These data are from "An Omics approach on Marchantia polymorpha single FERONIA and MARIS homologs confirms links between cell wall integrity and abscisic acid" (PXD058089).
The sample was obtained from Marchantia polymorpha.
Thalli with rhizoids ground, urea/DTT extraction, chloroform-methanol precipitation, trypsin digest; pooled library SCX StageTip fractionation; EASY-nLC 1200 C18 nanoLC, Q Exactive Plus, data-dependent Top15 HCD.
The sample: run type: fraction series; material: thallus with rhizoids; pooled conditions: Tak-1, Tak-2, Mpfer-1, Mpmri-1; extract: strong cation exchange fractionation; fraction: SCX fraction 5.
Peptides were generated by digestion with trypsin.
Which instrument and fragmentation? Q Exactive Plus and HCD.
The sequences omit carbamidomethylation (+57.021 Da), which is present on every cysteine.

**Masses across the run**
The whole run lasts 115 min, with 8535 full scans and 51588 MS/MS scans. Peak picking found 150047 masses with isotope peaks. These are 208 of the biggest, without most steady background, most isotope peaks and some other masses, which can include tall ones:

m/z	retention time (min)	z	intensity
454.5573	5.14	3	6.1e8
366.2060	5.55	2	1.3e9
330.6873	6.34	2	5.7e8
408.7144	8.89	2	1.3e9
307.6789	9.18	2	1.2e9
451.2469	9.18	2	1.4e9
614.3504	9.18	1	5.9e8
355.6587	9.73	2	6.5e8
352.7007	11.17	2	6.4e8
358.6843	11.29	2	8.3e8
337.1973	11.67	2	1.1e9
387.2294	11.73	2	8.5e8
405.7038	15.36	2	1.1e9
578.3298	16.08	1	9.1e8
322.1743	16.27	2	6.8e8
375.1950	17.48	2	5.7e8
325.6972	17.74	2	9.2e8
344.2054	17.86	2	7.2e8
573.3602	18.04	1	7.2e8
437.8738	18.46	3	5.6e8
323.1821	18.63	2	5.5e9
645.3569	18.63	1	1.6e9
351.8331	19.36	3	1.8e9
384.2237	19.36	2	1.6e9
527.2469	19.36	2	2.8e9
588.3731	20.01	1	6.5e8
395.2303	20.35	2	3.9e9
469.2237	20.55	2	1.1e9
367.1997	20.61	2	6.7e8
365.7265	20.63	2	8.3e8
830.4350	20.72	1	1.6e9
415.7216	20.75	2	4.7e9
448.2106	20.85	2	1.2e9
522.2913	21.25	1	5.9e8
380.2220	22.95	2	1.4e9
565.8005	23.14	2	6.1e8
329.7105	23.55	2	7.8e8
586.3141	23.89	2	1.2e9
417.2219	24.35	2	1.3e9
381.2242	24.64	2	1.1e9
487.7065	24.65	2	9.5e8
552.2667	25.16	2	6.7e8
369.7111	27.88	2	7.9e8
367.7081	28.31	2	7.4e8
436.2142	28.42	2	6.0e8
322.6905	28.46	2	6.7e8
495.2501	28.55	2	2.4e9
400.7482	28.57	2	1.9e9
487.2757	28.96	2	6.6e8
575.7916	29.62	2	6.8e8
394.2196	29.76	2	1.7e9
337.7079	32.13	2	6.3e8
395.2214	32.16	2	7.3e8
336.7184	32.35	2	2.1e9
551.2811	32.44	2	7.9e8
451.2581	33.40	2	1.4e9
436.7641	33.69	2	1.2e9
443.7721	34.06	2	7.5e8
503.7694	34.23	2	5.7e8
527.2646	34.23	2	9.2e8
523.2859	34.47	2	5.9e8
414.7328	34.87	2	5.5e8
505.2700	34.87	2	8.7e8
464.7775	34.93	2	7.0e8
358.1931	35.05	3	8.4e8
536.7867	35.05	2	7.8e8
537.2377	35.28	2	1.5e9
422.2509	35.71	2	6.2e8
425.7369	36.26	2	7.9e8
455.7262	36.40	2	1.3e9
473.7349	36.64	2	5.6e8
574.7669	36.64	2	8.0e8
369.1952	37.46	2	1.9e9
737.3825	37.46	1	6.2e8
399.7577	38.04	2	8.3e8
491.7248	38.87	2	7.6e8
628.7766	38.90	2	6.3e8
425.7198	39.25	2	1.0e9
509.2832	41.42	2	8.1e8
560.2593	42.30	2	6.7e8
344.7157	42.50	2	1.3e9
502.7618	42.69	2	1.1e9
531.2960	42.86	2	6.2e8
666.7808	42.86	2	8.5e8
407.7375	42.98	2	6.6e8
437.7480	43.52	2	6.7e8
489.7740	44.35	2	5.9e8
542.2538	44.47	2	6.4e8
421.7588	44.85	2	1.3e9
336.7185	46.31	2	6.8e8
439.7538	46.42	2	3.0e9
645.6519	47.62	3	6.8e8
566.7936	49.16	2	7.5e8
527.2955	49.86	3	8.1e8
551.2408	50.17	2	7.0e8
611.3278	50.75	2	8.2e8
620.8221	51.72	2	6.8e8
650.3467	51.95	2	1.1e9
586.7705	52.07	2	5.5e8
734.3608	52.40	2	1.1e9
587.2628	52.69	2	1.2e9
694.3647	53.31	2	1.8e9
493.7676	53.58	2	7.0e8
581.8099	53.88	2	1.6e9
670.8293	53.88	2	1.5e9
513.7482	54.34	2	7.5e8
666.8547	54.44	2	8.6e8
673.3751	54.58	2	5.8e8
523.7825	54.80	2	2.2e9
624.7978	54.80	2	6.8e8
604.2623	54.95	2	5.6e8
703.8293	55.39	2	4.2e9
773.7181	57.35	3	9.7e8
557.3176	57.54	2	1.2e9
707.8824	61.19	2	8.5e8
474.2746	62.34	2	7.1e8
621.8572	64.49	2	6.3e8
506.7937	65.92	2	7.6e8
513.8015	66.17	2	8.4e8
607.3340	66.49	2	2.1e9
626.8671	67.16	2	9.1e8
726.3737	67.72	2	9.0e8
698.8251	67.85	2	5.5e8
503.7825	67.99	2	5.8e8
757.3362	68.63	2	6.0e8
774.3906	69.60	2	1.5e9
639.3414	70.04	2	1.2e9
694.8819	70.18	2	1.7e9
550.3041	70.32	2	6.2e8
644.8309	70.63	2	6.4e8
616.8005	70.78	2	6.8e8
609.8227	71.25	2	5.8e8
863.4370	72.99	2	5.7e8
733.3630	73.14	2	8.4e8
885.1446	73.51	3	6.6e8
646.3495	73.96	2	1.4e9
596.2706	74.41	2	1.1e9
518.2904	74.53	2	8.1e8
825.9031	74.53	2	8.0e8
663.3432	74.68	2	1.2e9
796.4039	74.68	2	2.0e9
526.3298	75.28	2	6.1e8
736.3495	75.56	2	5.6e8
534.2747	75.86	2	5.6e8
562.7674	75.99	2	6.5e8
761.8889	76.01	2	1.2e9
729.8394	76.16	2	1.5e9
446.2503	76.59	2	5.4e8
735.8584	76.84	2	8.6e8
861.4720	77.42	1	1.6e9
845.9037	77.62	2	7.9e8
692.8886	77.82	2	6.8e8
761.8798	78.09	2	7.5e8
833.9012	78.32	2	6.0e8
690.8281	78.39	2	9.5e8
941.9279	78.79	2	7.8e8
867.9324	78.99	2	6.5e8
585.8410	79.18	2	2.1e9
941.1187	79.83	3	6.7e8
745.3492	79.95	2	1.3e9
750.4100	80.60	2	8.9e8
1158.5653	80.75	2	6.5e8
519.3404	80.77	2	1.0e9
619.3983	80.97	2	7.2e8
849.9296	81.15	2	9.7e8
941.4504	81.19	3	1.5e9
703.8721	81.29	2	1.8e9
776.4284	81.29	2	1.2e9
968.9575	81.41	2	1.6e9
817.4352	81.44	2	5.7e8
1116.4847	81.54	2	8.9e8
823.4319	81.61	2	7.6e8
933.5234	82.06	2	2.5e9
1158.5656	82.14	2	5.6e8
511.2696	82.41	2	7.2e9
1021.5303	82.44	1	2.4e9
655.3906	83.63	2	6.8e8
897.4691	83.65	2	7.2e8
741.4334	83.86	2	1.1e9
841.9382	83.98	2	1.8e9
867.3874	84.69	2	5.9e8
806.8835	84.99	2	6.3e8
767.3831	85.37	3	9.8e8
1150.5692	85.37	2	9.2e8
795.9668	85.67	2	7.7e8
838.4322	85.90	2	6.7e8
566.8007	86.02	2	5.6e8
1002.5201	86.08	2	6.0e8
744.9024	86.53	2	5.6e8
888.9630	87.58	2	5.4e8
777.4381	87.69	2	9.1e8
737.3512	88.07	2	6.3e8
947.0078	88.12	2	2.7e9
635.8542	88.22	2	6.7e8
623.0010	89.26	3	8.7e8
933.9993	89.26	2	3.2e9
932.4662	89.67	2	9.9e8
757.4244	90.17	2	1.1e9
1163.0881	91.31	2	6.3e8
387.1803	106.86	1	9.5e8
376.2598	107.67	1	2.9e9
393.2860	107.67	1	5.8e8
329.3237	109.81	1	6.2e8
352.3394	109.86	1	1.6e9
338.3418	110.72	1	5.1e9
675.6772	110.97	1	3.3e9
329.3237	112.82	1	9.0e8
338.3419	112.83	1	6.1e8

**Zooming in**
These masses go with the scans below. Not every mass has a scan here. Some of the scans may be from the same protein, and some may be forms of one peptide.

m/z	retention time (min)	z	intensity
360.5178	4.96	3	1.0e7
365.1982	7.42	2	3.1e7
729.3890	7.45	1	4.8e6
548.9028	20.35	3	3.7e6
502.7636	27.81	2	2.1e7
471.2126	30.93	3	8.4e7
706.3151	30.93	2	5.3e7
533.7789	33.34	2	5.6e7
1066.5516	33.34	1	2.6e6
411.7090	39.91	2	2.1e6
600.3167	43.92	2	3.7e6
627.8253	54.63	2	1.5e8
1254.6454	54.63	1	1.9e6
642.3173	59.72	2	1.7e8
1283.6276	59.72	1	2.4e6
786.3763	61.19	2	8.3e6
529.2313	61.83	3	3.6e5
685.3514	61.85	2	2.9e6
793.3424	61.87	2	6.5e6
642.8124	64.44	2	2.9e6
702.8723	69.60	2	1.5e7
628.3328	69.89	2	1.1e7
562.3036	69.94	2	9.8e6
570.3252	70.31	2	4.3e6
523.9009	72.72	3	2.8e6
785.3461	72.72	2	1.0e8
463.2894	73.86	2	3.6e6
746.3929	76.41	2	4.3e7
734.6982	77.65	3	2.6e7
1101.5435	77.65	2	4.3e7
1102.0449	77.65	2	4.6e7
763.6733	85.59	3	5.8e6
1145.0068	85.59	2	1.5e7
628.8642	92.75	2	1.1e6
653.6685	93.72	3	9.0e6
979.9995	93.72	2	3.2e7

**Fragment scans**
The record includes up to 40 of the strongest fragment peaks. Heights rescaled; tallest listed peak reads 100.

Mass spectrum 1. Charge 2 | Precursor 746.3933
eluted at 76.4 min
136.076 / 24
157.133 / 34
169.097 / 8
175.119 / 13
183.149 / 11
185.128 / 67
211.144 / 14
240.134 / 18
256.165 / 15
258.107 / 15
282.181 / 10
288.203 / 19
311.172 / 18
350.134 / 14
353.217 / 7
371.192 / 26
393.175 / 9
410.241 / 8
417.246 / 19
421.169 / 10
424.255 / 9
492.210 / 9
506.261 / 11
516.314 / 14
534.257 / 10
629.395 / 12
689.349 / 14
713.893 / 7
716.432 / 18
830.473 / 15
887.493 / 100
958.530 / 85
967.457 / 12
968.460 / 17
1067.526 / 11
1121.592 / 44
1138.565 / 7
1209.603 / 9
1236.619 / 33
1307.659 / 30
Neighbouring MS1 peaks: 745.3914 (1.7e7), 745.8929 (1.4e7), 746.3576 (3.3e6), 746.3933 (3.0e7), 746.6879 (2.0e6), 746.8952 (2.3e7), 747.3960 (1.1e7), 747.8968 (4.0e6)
Annotated peaks:
- 136.076: immonium Y
- 157.133: a2
- 175.119: y1
- 185.128: b2
- 256.165: b3
- 258.107: internal AAD
- 288.203: y2
- 350.134: internal ADY
- 371.192: b4
- 417.246: y3
- 421.169: internal AADY
- 506.261: a5
- 516.314: y4
- 534.257: b5
- 629.395: y5
- 716.432: y6
- 830.473: y7
- 887.493: y8
- 958.530: y9
- 1121.592: y10
- 1236.619: y11
- 1307.659: y12
Potential peptides:
  LAADYAGNSLVELR 99%
From: Phosphoribulokinase/uridine kinase domain-containing protein (Mp_5g22480, A0AAF6BL48)
Probably mixed in: LPAAAVGDM[+15.9949]VMATVK/2 at m/z 745.39, with b2 211.144, b3 282.181, b4 353.217, b5 424.255, y9 967.457

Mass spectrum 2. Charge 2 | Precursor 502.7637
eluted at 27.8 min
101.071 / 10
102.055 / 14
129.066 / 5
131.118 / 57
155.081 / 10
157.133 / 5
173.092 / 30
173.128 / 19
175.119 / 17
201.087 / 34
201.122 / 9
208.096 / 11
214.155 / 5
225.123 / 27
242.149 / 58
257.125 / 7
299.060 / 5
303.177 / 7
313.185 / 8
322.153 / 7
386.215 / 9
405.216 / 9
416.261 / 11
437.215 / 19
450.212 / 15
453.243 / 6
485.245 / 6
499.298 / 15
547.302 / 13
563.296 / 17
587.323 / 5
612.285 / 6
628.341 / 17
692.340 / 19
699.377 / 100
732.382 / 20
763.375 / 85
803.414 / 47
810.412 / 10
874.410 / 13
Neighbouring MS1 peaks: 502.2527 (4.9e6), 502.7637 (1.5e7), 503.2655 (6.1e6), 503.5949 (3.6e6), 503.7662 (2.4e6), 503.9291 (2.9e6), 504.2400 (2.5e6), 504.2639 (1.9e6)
Annotated peaks:
- 101.071: immonium Q
- 102.055: immonium E
- 175.119: y1
- 214.155: a2
- 225.123: b2-NH3
- 242.149: b2
- 313.185: b3
- 322.153: y2
- 386.215: y3-CH4SO
- 437.215: y7-H2O++
- 450.212: y3
- 499.298: y4-CH4SO
- 563.296: y4
- 628.341: y5-CH4SO
- 692.340: y5
- 699.377: y6-CH4SO
- 763.375: y6
- 874.410: y7-NH3
Potential peptides:
  LQAEIQM[+15.9949]R 99%
From: Phosphoribulokinase/uridine kinase domain-containing protein (Mp_5g22480, A0AAF6BL48)

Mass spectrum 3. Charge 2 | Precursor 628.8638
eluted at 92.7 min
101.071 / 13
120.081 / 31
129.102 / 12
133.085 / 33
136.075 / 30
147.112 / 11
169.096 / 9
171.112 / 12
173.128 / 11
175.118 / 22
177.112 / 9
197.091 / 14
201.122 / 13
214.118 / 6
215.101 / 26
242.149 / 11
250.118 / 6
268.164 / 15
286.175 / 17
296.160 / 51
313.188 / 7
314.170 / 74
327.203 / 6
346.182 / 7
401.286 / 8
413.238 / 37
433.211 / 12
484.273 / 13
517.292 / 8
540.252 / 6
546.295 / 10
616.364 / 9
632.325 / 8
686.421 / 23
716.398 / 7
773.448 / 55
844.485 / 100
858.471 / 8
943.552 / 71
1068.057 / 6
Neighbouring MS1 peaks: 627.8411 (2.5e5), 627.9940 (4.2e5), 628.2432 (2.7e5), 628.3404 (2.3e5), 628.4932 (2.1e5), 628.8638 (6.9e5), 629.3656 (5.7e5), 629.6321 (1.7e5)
Annotated peaks:
- 171.112: internal VA
- 173.128: internal TV-CO
- 175.118: y1
- 197.091: b2-H2O
- 201.122: internal TV
- 215.101: b2
- 286.175: a3
- 296.160: b3-H2O
- 314.170: b3
- 401.286: y3
- 413.238: b4
- 484.273: b5
- 686.421: y6
- 773.448: y7
- 844.485: y8
- 943.552: y9
Potential peptides:
  [+42.0106]-ATVVASGVELLR 99%
From: 5-formyltetrahydrofolate cyclo-ligase (Mp_1g13800, A0AAF6APV4)

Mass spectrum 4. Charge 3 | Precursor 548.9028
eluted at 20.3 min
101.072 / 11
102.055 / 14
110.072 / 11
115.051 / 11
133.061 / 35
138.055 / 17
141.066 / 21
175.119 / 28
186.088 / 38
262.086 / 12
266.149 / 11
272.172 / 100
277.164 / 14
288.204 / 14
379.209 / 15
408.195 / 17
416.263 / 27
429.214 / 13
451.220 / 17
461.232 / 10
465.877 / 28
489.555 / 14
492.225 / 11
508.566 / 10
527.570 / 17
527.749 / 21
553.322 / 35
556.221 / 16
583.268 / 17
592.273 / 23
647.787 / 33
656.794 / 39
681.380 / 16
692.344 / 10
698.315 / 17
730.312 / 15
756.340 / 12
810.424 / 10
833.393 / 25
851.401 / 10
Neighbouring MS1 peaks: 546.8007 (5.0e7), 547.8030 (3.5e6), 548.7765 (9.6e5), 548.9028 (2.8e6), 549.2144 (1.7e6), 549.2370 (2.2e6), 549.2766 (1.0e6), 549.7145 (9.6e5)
Annotated peaks:
- 101.072: immonium Q
- 102.055: immonium E
- 110.072: immonium H
- 115.051: b2
- 175.119: y1
- 186.088: b3
- 277.164: y4++
- 288.204: y2
- 379.209: internal HQL
- 416.263: y3
- 461.232: y7-H2O++
- 527.570: parent-CH4SO+++
- 527.749: y8++
- 553.322: y4
- 583.268: y9-H2O++
- 592.273: y9++
- 647.787: y10-H2O++
- 656.794: y10++
- 681.380: y5
- 698.315: y11-CH4SO++
- 730.312: y11++
- 810.424: y6
Potential peptides:
  GGAM[+15.9949]EEDEEQHQLR 99%
From: L-lactate dehydrogenase (AXG93_4284s1060, A0A176VUI1)

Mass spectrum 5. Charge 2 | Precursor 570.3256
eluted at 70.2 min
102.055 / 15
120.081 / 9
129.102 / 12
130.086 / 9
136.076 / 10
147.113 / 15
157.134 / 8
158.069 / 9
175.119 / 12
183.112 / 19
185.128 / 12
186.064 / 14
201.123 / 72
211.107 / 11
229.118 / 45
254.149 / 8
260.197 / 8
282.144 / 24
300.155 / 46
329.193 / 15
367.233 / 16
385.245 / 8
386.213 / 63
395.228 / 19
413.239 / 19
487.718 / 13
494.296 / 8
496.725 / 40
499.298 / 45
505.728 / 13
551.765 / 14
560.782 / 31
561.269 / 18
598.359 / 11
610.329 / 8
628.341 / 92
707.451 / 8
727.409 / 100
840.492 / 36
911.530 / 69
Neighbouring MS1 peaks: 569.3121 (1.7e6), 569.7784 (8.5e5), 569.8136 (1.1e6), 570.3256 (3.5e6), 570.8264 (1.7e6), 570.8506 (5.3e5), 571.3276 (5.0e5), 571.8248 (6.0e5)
Annotated peaks:
- 102.055: a1
- 157.134: internal AL-CO
- 175.119: y1
- 185.128: internal AL
- 201.123: a2
- 211.107: b2-H2O
- 229.118: b2
- 282.144: b3-H2O
- 300.155: b3
- 329.193: y3
- 385.245: a4
- 386.213: y4
- 395.228: b4-H2O
- 413.239: b4
- 494.296: b5-H2O
- 499.298: y5
- 610.329: y6-H2O
- 628.341: y6
- 727.409: y7
- 840.492: y8
- 911.530: y9
Potential peptides:
  EVALVELGPGR 99%
From: Protein arginine methyltransferase NDUFAF7 (AXG93_1299s1070, A0A176WNR0)

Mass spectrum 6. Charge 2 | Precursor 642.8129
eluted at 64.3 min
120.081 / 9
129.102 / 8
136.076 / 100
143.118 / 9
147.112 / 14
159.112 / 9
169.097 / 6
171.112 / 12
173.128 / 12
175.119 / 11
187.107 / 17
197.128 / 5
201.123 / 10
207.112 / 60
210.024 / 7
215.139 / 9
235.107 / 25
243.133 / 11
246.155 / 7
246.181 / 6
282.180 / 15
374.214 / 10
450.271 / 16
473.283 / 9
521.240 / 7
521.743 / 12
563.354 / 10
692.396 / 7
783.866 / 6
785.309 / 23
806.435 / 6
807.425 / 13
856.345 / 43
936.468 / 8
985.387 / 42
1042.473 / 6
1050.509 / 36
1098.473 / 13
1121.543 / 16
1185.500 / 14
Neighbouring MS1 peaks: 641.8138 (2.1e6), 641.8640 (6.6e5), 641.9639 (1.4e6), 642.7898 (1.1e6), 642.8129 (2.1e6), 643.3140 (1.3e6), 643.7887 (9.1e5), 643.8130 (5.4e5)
Annotated peaks:
- 120.081: immonium F
- 129.102: y1-H2O
- 136.076: immonium Y
- 143.118: internal LG-CO
- 147.112: y1
- 171.112: internal LG
- 207.112: a2
- 215.139: internal EL-CO
- 235.107: b2
- 243.133: internal EL
- 246.181: y2
- 282.180: y5++
- 450.271: y4
- 563.354: y5
- 692.396: y6
- 807.425: y7
- 936.468: y8
- 1050.509: y9
- 1121.543: y10
Potential peptides:
  YANEN[+0.9840]ELGFVK 90%
From: Photosystem II reaction center Psb28 protein (AXG93_903s1130, A0A176W136)

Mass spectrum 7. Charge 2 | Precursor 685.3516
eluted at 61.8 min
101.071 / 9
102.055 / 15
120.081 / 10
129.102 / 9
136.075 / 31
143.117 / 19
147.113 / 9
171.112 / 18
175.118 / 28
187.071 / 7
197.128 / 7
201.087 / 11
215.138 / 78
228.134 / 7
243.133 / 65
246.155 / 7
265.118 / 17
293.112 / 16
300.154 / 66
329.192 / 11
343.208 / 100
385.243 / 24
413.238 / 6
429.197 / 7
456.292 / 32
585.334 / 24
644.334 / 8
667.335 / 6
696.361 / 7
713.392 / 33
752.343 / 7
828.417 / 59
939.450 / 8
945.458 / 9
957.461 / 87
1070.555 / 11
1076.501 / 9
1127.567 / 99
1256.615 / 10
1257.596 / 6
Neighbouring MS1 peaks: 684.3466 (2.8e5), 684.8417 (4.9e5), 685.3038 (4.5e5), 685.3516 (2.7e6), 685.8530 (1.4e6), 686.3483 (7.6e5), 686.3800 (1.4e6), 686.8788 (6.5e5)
Annotated peaks:
- 101.071: immonium Q
- 102.055: immonium E
- 143.117: internal GL-CO
- 171.112: internal GL
- 175.118: y1
- 187.071: internal EG
- 215.138: a2
- 243.133: b2
- 246.155: y2
- 300.154: b3
- 343.208: y3
- 385.243: a4
- 413.238: b4
- 429.197: internal EGLE
- 456.292: y4
- 585.334: y5
- 696.361: y6-NH3
- 713.392: y6
- 828.417: y7
- 939.450: y8-H2O
- 957.461: y8
- 1070.555: y9
- 1127.567: y10
- 1256.615: y11
Potential peptides:
  LEGLEDQELPAR 99%
From: L-lactate dehydrogenase (AXG93_4284s1060, A0A176VUI1)

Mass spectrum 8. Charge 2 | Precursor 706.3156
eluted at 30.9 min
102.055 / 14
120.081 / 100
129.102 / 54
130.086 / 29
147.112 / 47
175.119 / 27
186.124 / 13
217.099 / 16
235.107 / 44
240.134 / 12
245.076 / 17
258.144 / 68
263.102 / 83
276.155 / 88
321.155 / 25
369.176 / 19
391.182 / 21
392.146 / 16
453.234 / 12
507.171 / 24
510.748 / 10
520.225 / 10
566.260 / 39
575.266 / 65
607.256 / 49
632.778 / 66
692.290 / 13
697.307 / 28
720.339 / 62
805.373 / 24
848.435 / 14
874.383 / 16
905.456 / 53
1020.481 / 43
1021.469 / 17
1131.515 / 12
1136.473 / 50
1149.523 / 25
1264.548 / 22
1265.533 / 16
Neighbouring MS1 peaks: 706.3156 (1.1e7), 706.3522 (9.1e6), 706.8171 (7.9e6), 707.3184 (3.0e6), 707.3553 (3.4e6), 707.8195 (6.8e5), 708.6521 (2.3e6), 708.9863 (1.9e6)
Annotated peaks:
- 102.055: immonium E
- 120.081: immonium F
- 129.102: y1-H2O
- 130.086: y1-NH3
- 147.112: y1
- 186.124: internal GK
- 235.107: a2
- 245.076: internal DE
- 258.144: y2-H2O
- 263.102: b2
- 276.155: y2
- 391.182: y3
- 392.146: b3
- 453.234: y8++
- 507.171: b4
- 510.748: y9++
- 520.225: y4
- 566.260: y10-H2O++
- 575.266: y10++
- 607.256: y5
- 632.778: y11++
- 692.290: b6
- 697.307: parent-H2O++
- 720.339: y6
- 805.373: b7
- 848.435: y7
- 905.456: y8
- 1020.481: y9
- 1131.515: y10-H2O
- 1136.473: b10
- 1149.523: y10
- 1264.548: y11
Potential peptides:
  FDEDGKLSEDEK 99%
From: Phosphoribulokinase/uridine kinase domain-containing protein (Mp_5g22480, A0AAF6BL48)

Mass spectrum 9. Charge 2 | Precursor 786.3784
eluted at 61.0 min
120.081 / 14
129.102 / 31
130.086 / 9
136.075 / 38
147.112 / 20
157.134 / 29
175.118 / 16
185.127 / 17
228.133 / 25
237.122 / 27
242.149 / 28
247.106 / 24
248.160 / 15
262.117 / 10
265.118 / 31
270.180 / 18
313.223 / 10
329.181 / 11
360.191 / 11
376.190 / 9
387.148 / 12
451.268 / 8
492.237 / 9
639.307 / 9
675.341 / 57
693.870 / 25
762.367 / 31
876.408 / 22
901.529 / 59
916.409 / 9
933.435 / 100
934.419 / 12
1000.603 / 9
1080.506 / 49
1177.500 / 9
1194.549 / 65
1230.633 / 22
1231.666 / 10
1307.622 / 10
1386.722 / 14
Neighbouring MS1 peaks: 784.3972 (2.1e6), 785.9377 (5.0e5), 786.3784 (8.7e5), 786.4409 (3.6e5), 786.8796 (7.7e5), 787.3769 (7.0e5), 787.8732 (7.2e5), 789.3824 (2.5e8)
Annotated peaks:
- 120.081: immonium F
- 136.075: immonium Y
- 175.118: y1
- 228.133: internal IN
- 237.122: a2
- 247.106: b2-H2O
- 262.117: internal NF
- 265.118: b2
- 329.181: internal TIN
- 360.191: b3-H2O
- 376.190: y3
- 492.237: b4
- 639.307: b5
- 675.341: y6
- 762.367: y7
- 876.408: y8
- 916.409: y9-NH3
- 933.435: y9
- 1080.506: y10
- 1177.500: y11-NH3
- 1194.549: y11
- 1307.622: y12
Potential peptides:
  YTINFGNSPTTSNR 99%
From: Bulb-type lectin domain-containing protein (AXG93_2923s1010, A0A176W3V3)

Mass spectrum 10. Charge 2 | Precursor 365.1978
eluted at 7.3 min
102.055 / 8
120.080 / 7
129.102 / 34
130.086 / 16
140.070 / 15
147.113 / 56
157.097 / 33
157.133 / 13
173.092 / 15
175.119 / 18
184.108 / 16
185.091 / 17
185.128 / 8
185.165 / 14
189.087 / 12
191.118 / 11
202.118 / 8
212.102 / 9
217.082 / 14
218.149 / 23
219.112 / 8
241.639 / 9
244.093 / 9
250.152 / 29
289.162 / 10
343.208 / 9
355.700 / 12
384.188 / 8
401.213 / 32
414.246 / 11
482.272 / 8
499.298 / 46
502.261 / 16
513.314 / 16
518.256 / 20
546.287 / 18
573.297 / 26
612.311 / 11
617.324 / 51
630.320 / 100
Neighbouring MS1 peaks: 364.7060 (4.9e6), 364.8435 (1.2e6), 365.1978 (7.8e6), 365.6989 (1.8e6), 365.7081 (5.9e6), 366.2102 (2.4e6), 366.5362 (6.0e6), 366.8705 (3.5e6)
Annotated peaks:
- 102.055: immonium E
- 129.102: a2
- 157.097: b2
- 175.119: y1
- 384.188: y3-NH3
- 401.213: y3
- 502.261: y4
- 573.297: y5
- 612.311: y6-H2O
- 630.320: y6
Potential peptides:
  VGATPER 99%
From: Phosphoribulokinase/uridine kinase domain-containing protein (Mp_5g22480, A0AAF6BL48)

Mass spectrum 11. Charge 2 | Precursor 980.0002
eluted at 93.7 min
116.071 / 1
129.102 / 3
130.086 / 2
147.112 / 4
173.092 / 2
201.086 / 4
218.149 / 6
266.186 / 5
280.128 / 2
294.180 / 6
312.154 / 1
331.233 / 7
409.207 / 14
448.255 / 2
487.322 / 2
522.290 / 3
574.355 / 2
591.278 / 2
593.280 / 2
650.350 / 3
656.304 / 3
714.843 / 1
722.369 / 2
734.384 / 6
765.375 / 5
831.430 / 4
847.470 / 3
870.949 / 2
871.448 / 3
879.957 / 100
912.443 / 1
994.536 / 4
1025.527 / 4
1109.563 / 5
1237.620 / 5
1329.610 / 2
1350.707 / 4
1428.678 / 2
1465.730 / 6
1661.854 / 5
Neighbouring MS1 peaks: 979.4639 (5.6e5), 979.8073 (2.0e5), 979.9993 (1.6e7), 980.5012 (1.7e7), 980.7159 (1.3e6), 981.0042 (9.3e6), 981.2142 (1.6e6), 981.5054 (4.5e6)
Annotated peaks:
- 129.102: y1-H2O
- 130.086: y1-NH3
- 147.112: y1
- 173.092: a2
- 201.086: b2
- 218.149: y2
- 280.128: b3-H2O
- 294.180: internal PPV
- 312.154: internal PVD
- 331.233: y3
- 409.207: internal PPVD
- 487.322: y5
- 522.290: internal PPVDL
- 574.355: y6
- 591.278: b6-H2O
- 650.350: internal PPVDLQ
- 722.369: b7
- 734.384: y7
- 831.430: y15++
- 847.470: y8
- 870.949: y16-H2O++
- 871.448: y16-NH3++
- 879.957: y16++
- 994.536: y9
- 1109.563: y10
- 1237.620: y11
- 1350.707: y12
- 1465.730: y13
- 1661.854: y15
Potential peptides:
  EAPPVDLQDFICSGVLAK 99%
From: Phosphoribulokinase/uridine kinase domain-containing protein (Mp_5g22480, A0AAF6BL48)

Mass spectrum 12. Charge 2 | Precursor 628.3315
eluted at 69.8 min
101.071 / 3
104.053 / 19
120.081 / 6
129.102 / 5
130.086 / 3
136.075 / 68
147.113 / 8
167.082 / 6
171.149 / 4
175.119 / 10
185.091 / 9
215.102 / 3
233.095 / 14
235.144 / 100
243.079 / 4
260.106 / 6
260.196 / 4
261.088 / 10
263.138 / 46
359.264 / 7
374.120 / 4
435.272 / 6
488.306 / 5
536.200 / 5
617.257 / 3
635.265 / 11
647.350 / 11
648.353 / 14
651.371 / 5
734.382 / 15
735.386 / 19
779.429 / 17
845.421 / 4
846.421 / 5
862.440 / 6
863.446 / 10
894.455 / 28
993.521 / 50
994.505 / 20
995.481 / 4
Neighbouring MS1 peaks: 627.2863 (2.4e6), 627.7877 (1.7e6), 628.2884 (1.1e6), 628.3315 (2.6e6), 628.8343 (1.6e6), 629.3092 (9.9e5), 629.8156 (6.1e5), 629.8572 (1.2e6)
Annotated peaks:
- 129.102: y1-H2O
- 130.086: y1-NH3
- 136.075: immonium Y
- 147.113: y1
- 215.102: internal VD
- 235.144: a2
- 260.196: y2
- 263.138: b2
- 359.264: y3
- 488.306: y4
- 651.371: y5
- 779.429: y7
- 894.455: y8
- 993.521: y9
Potential peptides:
  YVVDGAYEVIK 99%
From: L-lactate dehydrogenase (AXG93_4284s1060, A0A176VUI1)

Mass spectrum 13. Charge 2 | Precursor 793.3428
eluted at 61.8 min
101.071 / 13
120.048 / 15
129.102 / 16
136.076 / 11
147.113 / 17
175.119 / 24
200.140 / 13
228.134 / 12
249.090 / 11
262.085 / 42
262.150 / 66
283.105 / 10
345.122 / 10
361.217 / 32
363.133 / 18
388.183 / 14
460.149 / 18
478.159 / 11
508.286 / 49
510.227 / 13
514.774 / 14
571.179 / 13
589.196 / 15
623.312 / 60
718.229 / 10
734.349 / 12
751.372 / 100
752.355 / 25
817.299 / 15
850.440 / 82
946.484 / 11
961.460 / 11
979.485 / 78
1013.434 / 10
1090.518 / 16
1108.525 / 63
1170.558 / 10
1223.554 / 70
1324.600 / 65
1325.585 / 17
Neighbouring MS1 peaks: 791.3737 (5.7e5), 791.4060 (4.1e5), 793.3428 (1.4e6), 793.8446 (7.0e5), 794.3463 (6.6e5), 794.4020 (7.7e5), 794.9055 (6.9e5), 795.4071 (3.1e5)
Annotated peaks:
- 101.071: immonium Q
- 175.119: y1
- 200.140: internal VQ-CO
- 228.134: internal VQ
- 249.090: internal M[+15.9949]T
- 262.085: b3
- 262.150: y2
- 345.122: b4-H2O
- 361.217: y3
- 363.133: b4
- 460.149: b5-H2O
- 478.159: b5
- 508.286: y4
- 589.196: b6-H2O
- 623.312: y5
- 718.229: b7-H2O
- 734.349: y6-NH3
- 751.372: y6
- 817.299: b8-H2O
- 850.440: y7
- 979.485: y8
- 1090.518: y9-H2O
- 1108.525: y9
- 1223.554: y10
- 1324.600: y11
Potential peptides:
  GGM[+15.9949]TDEEVQDFVSR 99%
From: Phosphoribulokinase/uridine kinase domain-containing protein (Mp_5g22480, A0AAF6BL48)

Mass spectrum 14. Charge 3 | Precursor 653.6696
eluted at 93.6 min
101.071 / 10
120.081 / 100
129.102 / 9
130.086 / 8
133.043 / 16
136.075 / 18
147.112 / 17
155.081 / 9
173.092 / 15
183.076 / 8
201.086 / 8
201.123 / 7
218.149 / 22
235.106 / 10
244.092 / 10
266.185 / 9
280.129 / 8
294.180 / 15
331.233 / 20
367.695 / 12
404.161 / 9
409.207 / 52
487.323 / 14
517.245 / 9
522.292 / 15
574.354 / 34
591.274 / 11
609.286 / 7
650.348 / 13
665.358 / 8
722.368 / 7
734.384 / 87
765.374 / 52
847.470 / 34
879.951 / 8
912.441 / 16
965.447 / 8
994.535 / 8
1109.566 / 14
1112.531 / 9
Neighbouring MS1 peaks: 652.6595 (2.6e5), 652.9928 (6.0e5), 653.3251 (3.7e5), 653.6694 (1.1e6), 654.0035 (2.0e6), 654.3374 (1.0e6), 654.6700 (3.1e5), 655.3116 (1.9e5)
Same neutral mass as scan 11, in a different charge state and at about the same time. The peaks in common include scan 11's y3, y5, y6, y7, y8, y9, y10 and y16++.
Annotated peaks:
- 101.071: immonium Q
- 120.081: immonium F
- 129.102: y1-H2O
- 130.086: y1-NH3
- 133.043: immonium C(cam)
- 147.112: y1
- 173.092: a2
- 183.076: b2-H2O
- 201.086: b2
- 201.123: y2-NH3
- 218.149: y2
- 244.092: internal QD
- 280.129: b3-H2O
- 294.180: internal PPV
- 331.233: y3
- 367.695: y7++
- 404.161: internal CSGV
- 409.207: internal PPVD
- 487.323: y5
- 522.292: internal PPVDL
- 574.354: y6
- 591.274: b6-H2O
- 609.286: b6
- 650.348: internal PPVDLQ
- 722.368: b7
- 734.384: y7
- 847.470: y8
- 879.951: y16++
- 965.447: b9
- 994.535: y9
- 1109.566: y10
- 1112.531: b10
Potential peptides:
  EAPPVDLQDFICSGVLAK 99%
From: Phosphoribulokinase/uridine kinase domain-containing protein (Mp_5g22480, A0AAF6BL48)

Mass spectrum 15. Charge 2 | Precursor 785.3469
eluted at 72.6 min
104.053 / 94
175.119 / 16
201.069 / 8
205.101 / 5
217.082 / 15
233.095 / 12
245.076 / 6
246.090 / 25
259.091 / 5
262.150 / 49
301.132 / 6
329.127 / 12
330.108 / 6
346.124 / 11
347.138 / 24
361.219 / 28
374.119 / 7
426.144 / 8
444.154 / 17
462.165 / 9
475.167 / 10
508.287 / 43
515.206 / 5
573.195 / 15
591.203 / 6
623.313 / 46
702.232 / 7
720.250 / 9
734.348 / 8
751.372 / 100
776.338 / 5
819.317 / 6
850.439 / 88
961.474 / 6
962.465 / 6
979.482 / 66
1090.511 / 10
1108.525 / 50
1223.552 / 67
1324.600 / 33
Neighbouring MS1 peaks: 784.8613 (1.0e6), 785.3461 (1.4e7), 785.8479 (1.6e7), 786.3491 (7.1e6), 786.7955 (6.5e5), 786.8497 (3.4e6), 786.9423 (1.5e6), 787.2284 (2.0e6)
Relative to scan 13, this peptide measures about 15.99 Da lighter. The peaks in common include scan 13's y4, y5, y6, y7, y8, y9, y10 and y11. Shifted by that mass: that scan's b3 to 246.090, b4 to 347.138, b5 to 462.165.
Annotated peaks:
- 104.053: immonium M
- 175.119: y1
- 205.101: internal MT-CO
- 217.082: internal TD
- 233.095: internal MT
- 245.076: internal DE
- 246.090: b3
- 259.091: internal EE
- 262.150: y2
- 329.127: b4-H2O
- 346.124: internal TDE
- 347.138: b4
- 361.219: y3
- 374.119: internal DEE
- 444.154: b5-H2O
- 462.165: b5
- 475.167: internal TDEE
- 508.287: y4
- 573.195: b6-H2O
- 591.203: b6
- 623.313: y5
- 702.232: b7-H2O
- 720.250: b7
- 734.348: y6-NH3
- 751.372: y6
- 776.338: parent-H2O++
- 819.317: b8
- 850.439: y7
- 961.474: y8-H2O
- 979.482: y8
- 1090.511: y9-H2O
- 1108.525: y9
- 1223.552: y10
- 1324.600: y11
Potential peptides:
  GGMTDEEVQDFVSR 99%
From: Phosphoribulokinase/uridine kinase domain-containing protein (Mp_5g22480, A0AAF6BL48)

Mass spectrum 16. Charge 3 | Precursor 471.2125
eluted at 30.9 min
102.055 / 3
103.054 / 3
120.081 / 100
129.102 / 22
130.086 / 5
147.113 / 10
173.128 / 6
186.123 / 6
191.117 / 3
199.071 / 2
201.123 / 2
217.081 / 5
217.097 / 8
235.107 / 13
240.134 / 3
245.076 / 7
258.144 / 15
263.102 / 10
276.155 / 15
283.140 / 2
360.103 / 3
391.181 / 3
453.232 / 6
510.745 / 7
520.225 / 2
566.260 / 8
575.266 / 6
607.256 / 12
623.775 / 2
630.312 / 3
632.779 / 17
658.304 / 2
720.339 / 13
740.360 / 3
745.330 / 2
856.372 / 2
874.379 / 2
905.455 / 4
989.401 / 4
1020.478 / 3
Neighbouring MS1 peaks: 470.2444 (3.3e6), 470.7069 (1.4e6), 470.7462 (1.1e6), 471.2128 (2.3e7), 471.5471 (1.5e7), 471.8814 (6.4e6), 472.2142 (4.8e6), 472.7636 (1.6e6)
The same neutral mass as scan 8, at another charge and at about the same time. Shared peaks include that scan's y5, y6, y8, y8++, y9, y9++, y10++ and y11++.
Annotated peaks:
- 102.055: immonium E
- 120.081: immonium F
- 129.102: y1-H2O
- 130.086: y1-NH3
- 147.113: y1
- 173.128: internal LS-CO
- 186.123: internal GK
- 199.071: internal SE-H2O
- 201.123: internal LS
- 217.081: internal SE
- 235.107: a2
- 245.076: internal DE
- 258.144: y2-H2O
- 263.102: b2
- 276.155: y2
- 360.103: internal DED
- 391.181: y3
- 453.232: y8++
- 510.745: y9++
- 520.225: y4
- 566.260: y10-H2O++
- 575.266: y10++
- 607.256: y5
- 623.775: y11-H2O++
- 632.779: y11++
- 720.339: y6
- 905.455: y8
- 1020.478: y9
Potential peptides:
  FDEDGKLSEDEK 99%
From: Phosphoribulokinase/uridine kinase domain-containing protein (Mp_5g22480, A0AAF6BL48)

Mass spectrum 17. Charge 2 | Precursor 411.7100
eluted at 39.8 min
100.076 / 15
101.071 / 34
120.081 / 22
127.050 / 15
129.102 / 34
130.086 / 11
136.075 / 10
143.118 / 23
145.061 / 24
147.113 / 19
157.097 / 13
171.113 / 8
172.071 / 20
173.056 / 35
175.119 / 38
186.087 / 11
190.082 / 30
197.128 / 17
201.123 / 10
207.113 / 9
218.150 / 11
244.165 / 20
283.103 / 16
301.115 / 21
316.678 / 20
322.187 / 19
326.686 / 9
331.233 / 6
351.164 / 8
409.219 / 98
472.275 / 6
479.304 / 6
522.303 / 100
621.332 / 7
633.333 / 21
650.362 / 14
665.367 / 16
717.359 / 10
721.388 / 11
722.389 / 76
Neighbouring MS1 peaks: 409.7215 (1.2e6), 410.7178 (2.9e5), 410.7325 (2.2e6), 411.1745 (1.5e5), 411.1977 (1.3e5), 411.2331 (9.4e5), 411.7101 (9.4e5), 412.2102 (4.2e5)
Annotated peaks:
- 101.071: immonium Q
- 120.081: immonium F
- 145.061: a2
- 173.056: b2
- 175.119: y1
- 186.087: internal GQ
- 201.123: internal LS
- 283.103: b3-H2O
- 301.115: b3
- 316.678: y5-H2O++
- 322.187: y2
- 409.219: y3
- 522.303: y4
- 633.333: y5-NH3
- 650.362: y5
Potential peptides:
  DGQLSFR 99%
From: protein-histidine N-methyltransferase (AXG93_4689s1390, A0A176WMY3)

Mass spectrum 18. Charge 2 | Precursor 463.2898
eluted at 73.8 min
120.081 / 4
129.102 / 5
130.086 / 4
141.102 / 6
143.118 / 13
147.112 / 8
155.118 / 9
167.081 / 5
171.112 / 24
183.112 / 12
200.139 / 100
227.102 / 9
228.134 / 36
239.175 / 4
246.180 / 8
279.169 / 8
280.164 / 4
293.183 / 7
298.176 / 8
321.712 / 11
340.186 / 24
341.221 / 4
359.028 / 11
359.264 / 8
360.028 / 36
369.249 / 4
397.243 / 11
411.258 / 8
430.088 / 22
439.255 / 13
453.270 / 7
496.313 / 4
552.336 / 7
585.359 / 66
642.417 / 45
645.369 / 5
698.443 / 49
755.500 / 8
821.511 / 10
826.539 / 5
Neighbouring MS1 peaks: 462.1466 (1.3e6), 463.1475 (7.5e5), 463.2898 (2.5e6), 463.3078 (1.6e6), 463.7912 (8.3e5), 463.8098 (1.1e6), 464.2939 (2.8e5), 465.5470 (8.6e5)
Annotated peaks:
- 129.102: y1-H2O
- 130.086: y1-NH3
- 147.112: y1
- 200.139: a2
- 227.102: internal PE
- 228.134: b2
- 246.180: y2
- 293.183: y5++
- 340.186: internal IPE
- 341.221: b3
- 359.264: y3
- 439.255: internal PELV
- 453.270: internal IIPE
- 585.359: y5
- 698.443: y6
Potential peptides:
  NIIPELVK 99%
From: L-lactate dehydrogenase (AXG93_4284s1060, A0A176VUI1)

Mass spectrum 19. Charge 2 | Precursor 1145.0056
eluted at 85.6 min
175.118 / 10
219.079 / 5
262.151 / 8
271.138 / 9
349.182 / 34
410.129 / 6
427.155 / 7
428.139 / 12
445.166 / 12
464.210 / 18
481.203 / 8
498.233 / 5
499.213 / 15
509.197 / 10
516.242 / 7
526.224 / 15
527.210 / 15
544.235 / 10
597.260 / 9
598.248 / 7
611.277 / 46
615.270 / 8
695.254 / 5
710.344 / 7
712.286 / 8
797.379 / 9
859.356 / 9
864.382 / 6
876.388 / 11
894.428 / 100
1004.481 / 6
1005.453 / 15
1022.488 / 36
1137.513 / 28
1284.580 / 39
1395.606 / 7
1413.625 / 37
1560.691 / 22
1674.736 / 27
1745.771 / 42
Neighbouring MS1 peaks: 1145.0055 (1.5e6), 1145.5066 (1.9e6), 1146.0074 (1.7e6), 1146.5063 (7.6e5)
Annotated peaks:
- 175.118: y1
- 262.151: y2
- 271.138: internal NGV
- 349.182: y3
- 427.155: b5-H2O
- 428.139: b5-NH3
- 445.166: b5
- 464.210: y4
- 516.242: a6
- 526.224: b6-H2O
- 527.210: b6-NH3
- 544.235: b6
- 597.260: b7-H2O
- 598.248: b7-NH3
- 611.277: y5
- 615.270: b7
- 710.344: y6
- 712.286: b8-NH3
- 797.379: y7
- 859.356: b9-NH3
- 864.382: y15-H2O++
- 876.388: b9
- 894.428: y8
- 1004.481: y9-H2O
- 1005.453: y9-NH3
- 1022.488: y9
- 1137.513: y10
- 1284.580: y11
- 1413.625: y12
- 1560.691: y13
- 1674.736: y14
- 1745.771: y15
Potential peptides:
  DGTNGVANFEFDQPSVFDSSR 99%
From: Photosystem II reaction center Psb28 protein (AXG93_903s1130, A0A176W136)

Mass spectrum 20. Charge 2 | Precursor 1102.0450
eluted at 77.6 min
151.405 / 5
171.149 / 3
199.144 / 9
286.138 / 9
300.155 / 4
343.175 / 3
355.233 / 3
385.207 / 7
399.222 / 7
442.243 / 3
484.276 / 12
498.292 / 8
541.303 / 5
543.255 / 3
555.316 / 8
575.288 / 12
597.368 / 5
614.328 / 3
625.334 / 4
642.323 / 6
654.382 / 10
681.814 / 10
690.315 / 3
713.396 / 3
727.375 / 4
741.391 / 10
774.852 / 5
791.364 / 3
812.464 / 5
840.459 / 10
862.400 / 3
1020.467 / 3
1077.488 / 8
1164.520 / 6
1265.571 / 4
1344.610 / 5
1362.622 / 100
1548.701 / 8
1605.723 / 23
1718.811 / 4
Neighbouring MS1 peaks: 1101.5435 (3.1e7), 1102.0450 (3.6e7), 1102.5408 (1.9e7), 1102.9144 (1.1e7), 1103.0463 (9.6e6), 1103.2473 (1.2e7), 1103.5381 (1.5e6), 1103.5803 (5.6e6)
Annotated peaks:
- 171.149: a2
- 199.144: b2
- 286.138: internal VGE
- 300.155: internal GEI
- 343.175: y3-NH3
- 355.233: b4
- 385.207: internal VVGE
- 399.222: internal VGEI
- 484.276: b5
- 575.288: y5
- 654.382: b7
- 681.814: y14++
- 690.315: y6
- 774.852: y15++
- 791.364: y7
- 812.464: a8
- 840.459: b8
- 862.400: y8
- 1020.467: y10
- 1077.488: y11
- 1164.520: y12
- 1265.571: y13
- 1344.610: y14-H2O
- 1362.622: y14
- 1548.701: y15
- 1605.723: y16
- 1718.811: y17
Potential peptides:
  VVVGEIGWPTSGGTATDTNNAR isolated at M+1 99%
From: Bulb-type lectin domain-containing protein (AXG93_2923s1010, A0A176W3V3)

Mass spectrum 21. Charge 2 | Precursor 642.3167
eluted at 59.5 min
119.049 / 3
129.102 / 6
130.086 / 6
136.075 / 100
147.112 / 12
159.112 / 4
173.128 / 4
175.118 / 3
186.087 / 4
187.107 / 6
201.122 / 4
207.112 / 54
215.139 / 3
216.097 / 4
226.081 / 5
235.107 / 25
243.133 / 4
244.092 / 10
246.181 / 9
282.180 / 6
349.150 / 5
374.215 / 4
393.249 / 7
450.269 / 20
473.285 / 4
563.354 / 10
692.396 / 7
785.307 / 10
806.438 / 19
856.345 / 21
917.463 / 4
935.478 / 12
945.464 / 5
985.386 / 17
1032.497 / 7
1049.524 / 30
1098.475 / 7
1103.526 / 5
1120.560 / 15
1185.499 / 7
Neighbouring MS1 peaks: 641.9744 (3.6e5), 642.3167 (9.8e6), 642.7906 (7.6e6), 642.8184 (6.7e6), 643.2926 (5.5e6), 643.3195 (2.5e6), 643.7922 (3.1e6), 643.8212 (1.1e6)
Relative to scan 6, the neutral mass is about 0.99 Da lighter. Shared peaks include scan 6's b2, y1, y2, y4, y5, y5++ and y6. Shifted by that mass: that scan's y7 to 806.438, y8 to 935.478, y9 to 1049.524, y10 to 1120.560.
Annotated peaks:
- 129.102: y1-H2O
- 130.086: y1-NH3
- 136.075: immonium Y
- 147.112: y1
- 186.087: internal AN
- 207.112: a2
- 215.139: internal EL-CO
- 216.097: internal NE-CO
- 226.081: internal NE-H2O
- 235.107: b2
- 243.133: internal EL
- 244.092: internal NE
- 246.181: y2
- 282.180: y5++
- 349.150: b3
- 393.249: y3
- 450.269: y4
- 563.354: y5
- 692.396: y6
- 806.438: y7
- 917.463: y8-H2O
- 935.478: y8
- 1032.497: y9-NH3
- 1049.524: y9
- 1103.526: y10-NH3
- 1120.560: y10
Potential peptides:
  YANENELGFVK 99%
From: Photosystem II reaction center Psb28 protein (AXG93_903s1130, A0A176W136)

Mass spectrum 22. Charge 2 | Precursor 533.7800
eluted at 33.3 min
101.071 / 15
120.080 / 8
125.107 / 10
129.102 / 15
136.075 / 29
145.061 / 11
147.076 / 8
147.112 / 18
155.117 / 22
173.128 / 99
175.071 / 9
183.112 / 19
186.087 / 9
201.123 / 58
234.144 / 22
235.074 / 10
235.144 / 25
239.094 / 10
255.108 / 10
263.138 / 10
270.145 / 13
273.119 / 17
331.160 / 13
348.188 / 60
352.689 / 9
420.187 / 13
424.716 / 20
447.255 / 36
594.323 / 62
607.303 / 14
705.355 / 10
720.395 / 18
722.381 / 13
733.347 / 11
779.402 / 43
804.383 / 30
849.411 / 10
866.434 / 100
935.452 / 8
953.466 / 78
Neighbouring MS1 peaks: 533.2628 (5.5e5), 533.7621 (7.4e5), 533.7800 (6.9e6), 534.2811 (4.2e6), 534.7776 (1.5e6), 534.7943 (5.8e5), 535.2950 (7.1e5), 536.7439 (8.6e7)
Annotated peaks:
- 101.071: immonium Q
- 120.080: immonium F
- 129.102: y1-H2O
- 145.061: internal SG
- 147.076: internal SS-CO
- 147.112: y1
- 173.128: a2
- 175.071: internal SS
- 183.112: b2-H2O
- 186.087: internal GQ
- 201.123: b2
- 234.144: y2
- 255.108: internal SGQ-H2O
- 270.145: b3-H2O
- 273.119: internal SGQ
- 331.160: y3-NH3
- 348.188: y3
- 352.689: y6-H2O++
- 420.187: internal SGQF
- 424.716: y8-H2O++
- 447.255: y4
- 594.323: y5
- 705.355: y6-NH3
- 722.381: y6
- 779.402: y7
- 849.411: y8-NH3
- 866.434: y8
- 935.452: y9-H2O
- 953.466: y9
Potential peptides:
  LSSGQFVNSK 99%
From: Bulb-type lectin domain-containing protein (AXG93_2923s1010, A0A176W3V3)

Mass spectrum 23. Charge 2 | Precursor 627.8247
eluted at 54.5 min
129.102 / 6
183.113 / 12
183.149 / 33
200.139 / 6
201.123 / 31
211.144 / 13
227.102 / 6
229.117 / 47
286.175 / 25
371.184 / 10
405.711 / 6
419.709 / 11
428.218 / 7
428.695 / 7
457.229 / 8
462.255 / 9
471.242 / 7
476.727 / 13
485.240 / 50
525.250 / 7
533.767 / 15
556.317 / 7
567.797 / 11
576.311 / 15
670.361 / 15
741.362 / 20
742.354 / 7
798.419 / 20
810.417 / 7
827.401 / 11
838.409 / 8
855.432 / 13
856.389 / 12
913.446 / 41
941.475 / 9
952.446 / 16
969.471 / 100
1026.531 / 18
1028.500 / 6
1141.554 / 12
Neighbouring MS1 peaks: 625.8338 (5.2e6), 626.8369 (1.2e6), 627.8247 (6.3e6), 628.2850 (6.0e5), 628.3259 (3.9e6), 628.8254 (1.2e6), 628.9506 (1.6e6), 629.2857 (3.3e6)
Annotated peaks:
- 183.149: internal PI-CO
- 201.123: a2
- 211.144: internal PI
- 229.117: b2
- 286.175: y3
- 419.709: b7-NH3++
- 428.218: b7++
- 457.229: b4
- 476.727: b8-NH3++
- 485.240: b8++
- 525.250: b9-NH3++
- 533.767: b9++
- 556.317: y5
- 670.361: y6
- 798.419: y7
- 838.409: b7-NH3
- 855.432: b7
- 913.446: y8
- 941.475: a8
- 952.446: b8-NH3
- 969.471: b8
- 1026.531: y9
- 1141.554: y10
Potential peptides:
  LDIDQNRNPIG 99%
From: Phosphoribulokinase/uridine kinase domain-containing protein (Mp_5g22480, A0AAF6BL48)

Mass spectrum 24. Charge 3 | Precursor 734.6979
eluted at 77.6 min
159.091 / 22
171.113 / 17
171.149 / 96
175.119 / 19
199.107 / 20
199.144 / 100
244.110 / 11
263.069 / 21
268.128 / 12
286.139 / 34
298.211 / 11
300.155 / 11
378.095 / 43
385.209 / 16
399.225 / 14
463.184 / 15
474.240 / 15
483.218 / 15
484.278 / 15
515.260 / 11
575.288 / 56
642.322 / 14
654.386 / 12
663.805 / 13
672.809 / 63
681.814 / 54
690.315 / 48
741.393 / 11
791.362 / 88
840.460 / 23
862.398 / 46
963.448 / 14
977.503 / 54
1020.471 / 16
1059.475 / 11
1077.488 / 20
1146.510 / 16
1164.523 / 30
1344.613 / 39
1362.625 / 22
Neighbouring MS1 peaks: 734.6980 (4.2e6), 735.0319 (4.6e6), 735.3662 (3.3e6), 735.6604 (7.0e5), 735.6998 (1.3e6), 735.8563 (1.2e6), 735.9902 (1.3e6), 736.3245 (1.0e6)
Annotated peaks:
- 159.091: immonium W
- 171.113: internal IG
- 171.149: a2
- 175.119: y1
- 199.107: internal PT
- 199.144: b2
- 268.128: internal VGE-H2O
- 286.139: internal VGE
- 298.211: b3
- 300.155: internal GEI
- 385.209: internal VVGE
- 399.225: internal VGEI
- 474.240: y4
- 484.278: b5
- 575.288: y5
- 654.386: b7
- 672.809: y14-H2O++
- 681.814: y14++
- 690.315: y6
- 791.362: y7
- 840.460: b8
- 862.398: y8
- 963.448: y9
- 1020.471: y10
- 1059.475: y11-H2O
- 1077.488: y11
- 1146.510: y12-H2O
- 1164.523: y12
- 1344.613: y14-H2O
- 1362.625: y14
Potential peptides:
  VVVGEIGWPTSGGTATDTNNAR 99%
From: Bulb-type lectin domain-containing protein (AXG93_2923s1010, A0A176W3V3)

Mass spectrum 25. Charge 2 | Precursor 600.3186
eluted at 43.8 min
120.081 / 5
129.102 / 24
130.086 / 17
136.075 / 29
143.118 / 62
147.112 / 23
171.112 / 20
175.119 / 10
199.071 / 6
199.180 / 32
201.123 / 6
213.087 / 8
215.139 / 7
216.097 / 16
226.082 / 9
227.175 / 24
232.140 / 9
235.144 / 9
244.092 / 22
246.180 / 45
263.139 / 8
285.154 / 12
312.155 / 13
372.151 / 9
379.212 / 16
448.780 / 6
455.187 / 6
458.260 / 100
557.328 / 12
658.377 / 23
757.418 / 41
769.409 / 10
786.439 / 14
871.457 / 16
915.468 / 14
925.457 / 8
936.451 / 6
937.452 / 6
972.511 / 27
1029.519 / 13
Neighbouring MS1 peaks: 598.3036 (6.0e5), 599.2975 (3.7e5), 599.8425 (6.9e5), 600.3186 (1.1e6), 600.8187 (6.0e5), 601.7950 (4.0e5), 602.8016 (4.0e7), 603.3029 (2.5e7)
Annotated peaks:
- 129.102: y1-H2O
- 130.086: y1-NH3
- 143.118: a2
- 147.112: y1
- 171.112: b2
- 201.123: internal TV
- 213.087: internal PD
- 216.097: internal NE-CO
- 226.082: internal NE-H2O
- 244.092: internal NE
- 246.180: y2
- 285.154: b3
- 312.155: internal VPD
- 372.151: internal NEQ
- 458.260: y4
- 557.328: y5
- 658.377: y6
- 769.409: y7-NH3
- 786.439: y7
- 915.468: y8
- 1029.519: y9
Potential peptides:
  GINEQTVPDVK 99%
From: Photosystem II reaction center Psb28 protein (AXG93_903s1130, A0A176W136)

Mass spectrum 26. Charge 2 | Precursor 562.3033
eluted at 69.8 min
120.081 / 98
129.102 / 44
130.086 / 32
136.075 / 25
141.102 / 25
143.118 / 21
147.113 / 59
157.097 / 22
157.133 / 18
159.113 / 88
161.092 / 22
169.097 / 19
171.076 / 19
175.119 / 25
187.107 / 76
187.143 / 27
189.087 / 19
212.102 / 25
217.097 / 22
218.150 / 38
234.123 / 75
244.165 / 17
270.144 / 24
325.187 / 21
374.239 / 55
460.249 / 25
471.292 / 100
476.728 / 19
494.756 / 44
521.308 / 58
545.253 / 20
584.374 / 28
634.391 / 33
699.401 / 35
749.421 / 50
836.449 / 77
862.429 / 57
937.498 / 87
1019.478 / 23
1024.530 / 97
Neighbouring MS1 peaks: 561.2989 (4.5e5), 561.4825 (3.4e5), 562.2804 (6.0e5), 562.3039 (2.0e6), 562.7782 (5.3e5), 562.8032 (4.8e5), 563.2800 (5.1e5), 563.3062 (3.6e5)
Annotated peaks:
- 120.081: immonium F
- 129.102: y1-H2O
- 130.086: y1-NH3
- 147.113: y1
- 157.097: internal GV
- 159.113: a2
- 161.092: internal ST-CO
- 169.097: b2-H2O
- 171.076: internal ST-H2O
- 187.107: b2
- 189.087: internal ST
- 218.150: y2
- 270.144: b3-H2O
- 374.239: y4
- 460.249: y9-H2O++
- 521.308: y5
- 634.391: y6
- 749.421: y7
- 836.449: y8
- 937.498: y9
- 1024.530: y10
Potential peptides:
  VSTSDIFGVAK 99%
From: protein-histidine N-methyltransferase (AXG93_4689s1390, A0A176WMY3)

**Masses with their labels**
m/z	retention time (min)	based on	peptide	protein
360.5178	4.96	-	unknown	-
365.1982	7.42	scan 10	VGATPER	Phosphoribulokinase/uridine kinase domain-containing protein (A0AAF6BL48)
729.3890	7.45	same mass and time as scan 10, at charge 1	VGATPER	Phosphoribulokinase/uridine kinase domain-containing protein (A0AAF6BL48)
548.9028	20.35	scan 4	GGAM[+15.9949]EEDEEQHQLR	L-lactate dehydrogenase (A0A176VUI1)
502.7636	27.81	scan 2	LQAEIQM[+15.9949]R	Phosphoribulokinase/uridine kinase domain-containing protein (A0AAF6BL48)
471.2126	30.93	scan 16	FDEDGKLSEDEK	Phosphoribulokinase/uridine kinase domain-containing protein (A0AAF6BL48)
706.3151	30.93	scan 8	FDEDGKLSEDEK	Phosphoribulokinase/uridine kinase domain-containing protein (A0AAF6BL48)
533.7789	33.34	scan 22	LSSGQFVNSK	Bulb-type lectin domain-containing protein (A0A176W3V3)
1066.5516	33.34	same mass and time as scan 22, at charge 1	LSSGQFVNSK	Bulb-type lectin domain-containing protein (A0A176W3V3)
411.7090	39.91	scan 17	DGQLSFR	protein-histidine N-methyltransferase (A0A176WMY3)
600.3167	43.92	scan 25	GINEQTVPDVK	Photosystem II reaction center Psb28 protein (A0A176W136)
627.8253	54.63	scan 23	LDIDQNRNPIG	Phosphoribulokinase/uridine kinase domain-containing protein (A0AAF6BL48)
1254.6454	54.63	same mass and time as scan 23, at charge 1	LDIDQNRNPIG	Phosphoribulokinase/uridine kinase domain-containing protein (A0AAF6BL48)
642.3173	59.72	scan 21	YANENELGFVK	Photosystem II reaction center Psb28 protein (A0A176W136)
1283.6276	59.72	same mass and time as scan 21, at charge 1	YANENELGFVK	Photosystem II reaction center Psb28 protein (A0A176W136)
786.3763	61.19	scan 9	YTINFGNSPTTSNR	Bulb-type lectin domain-containing protein (A0A176W3V3)
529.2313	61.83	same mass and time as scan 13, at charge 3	GGM[+15.9949]TDEEVQDFVSR	Phosphoribulokinase/uridine kinase domain-containing protein (A0AAF6BL48)
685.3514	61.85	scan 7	LEGLEDQELPAR	L-lactate dehydrogenase (A0A176VUI1)
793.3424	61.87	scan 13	GGM[+15.9949]TDEEVQDFVSR	Phosphoribulokinase/uridine kinase domain-containing protein (A0AAF6BL48)
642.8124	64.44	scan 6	YANEN[+0.9840]ELGFVK	Photosystem II reaction center Psb28 protein (A0A176W136)
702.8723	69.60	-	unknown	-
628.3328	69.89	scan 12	YVVDGAYEVIK	L-lactate dehydrogenase (A0A176VUI1)
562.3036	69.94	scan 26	VSTSDIFGVAK	protein-histidine N-methyltransferase (A0A176WMY3)
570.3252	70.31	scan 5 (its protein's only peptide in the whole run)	EVALVELGPGR	Protein arginine methyltransferase NDUFAF7 (A0A176WNR0) (rests on one peptide)
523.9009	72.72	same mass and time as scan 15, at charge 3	GGMTDEEVQDFVSR	Phosphoribulokinase/uridine kinase domain-containing protein (A0AAF6BL48)
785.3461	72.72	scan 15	GGMTDEEVQDFVSR	Phosphoribulokinase/uridine kinase domain-containing protein (A0AAF6BL48)
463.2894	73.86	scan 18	NIIPELVK	L-lactate dehydrogenase (A0A176VUI1)
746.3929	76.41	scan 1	LAADYAGNSLVELR	Phosphoribulokinase/uridine kinase domain-containing protein (A0AAF6BL48)
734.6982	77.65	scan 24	VVVGEIGWPTSGGTATDTNNAR	Bulb-type lectin domain-containing protein (A0A176W3V3)
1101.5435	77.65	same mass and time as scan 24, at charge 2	VVVGEIGWPTSGGTATDTNNAR	Bulb-type lectin domain-containing protein (A0A176W3V3)
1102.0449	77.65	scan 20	VVVGEIGWPTSGGTATDTNNAR isolated at M+1	Bulb-type lectin domain-containing protein (A0A176W3V3)
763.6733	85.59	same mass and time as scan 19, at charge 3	DGTNGVANFEFDQPSVFDSSR	Photosystem II reaction center Psb28 protein (A0A176W136)
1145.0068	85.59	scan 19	DGTNGVANFEFDQPSVFDSSR	Photosystem II reaction center Psb28 protein (A0A176W136)
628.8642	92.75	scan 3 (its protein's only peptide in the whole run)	[+42.0106]-ATVVASGVELLR	5-formyltetrahydrofolate cyclo-ligase (A0AAF6APV4) (rests on one peptide)
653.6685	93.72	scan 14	EAPPVDLQDFICSGVLAK	Phosphoribulokinase/uridine kinase domain-containing protein (A0AAF6BL48)
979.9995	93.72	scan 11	EAPPVDLQDFICSGVLAK	Phosphoribulokinase/uridine kinase domain-containing protein (A0AAF6BL48)

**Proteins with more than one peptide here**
- Scans 1, 2, 8, 10, 11, 13, 14, 15, 16 and 23: 7 peptides of Phosphoribulokinase/uridine kinase domain-containing protein (Mp_5g22480, A0AAF6BL48). These scans cover residues 82-99, 101-107, 128-139, 221-234, 355-362, 367-380 and 408-418 of its 418 residues.
- Scans 4, 7, 12 and 18: 4 peptides of L-lactate dehydrogenase (AXG93_4284s1060, A0A176VUI1). These scans cover residues 54-67, 105-116, 218-225 and 332-342 of its 431 residues.
- Scans 6, 19, 21 and 25: 3 peptides of Photosystem II reaction center Psb28 protein (AXG93_903s1130, A0A176W136). These scans cover residues 172-182, 188-208 and 264-274 of its 276 residues.
- Scans 9, 20, 22 and 24: 3 peptides of Bulb-type lectin domain-containing protein (AXG93_2923s1010, A0A176W3V3). These scans cover residues 264-285, 340-353 and 360-369 of its 465 residues.
- Scans 17 and 26: 2 peptides of protein-histidine N-methyltransferase (AXG93_4689s1390, A0A176WMY3). These scans cover residues 207-217 and 248-254 of its 628 residues.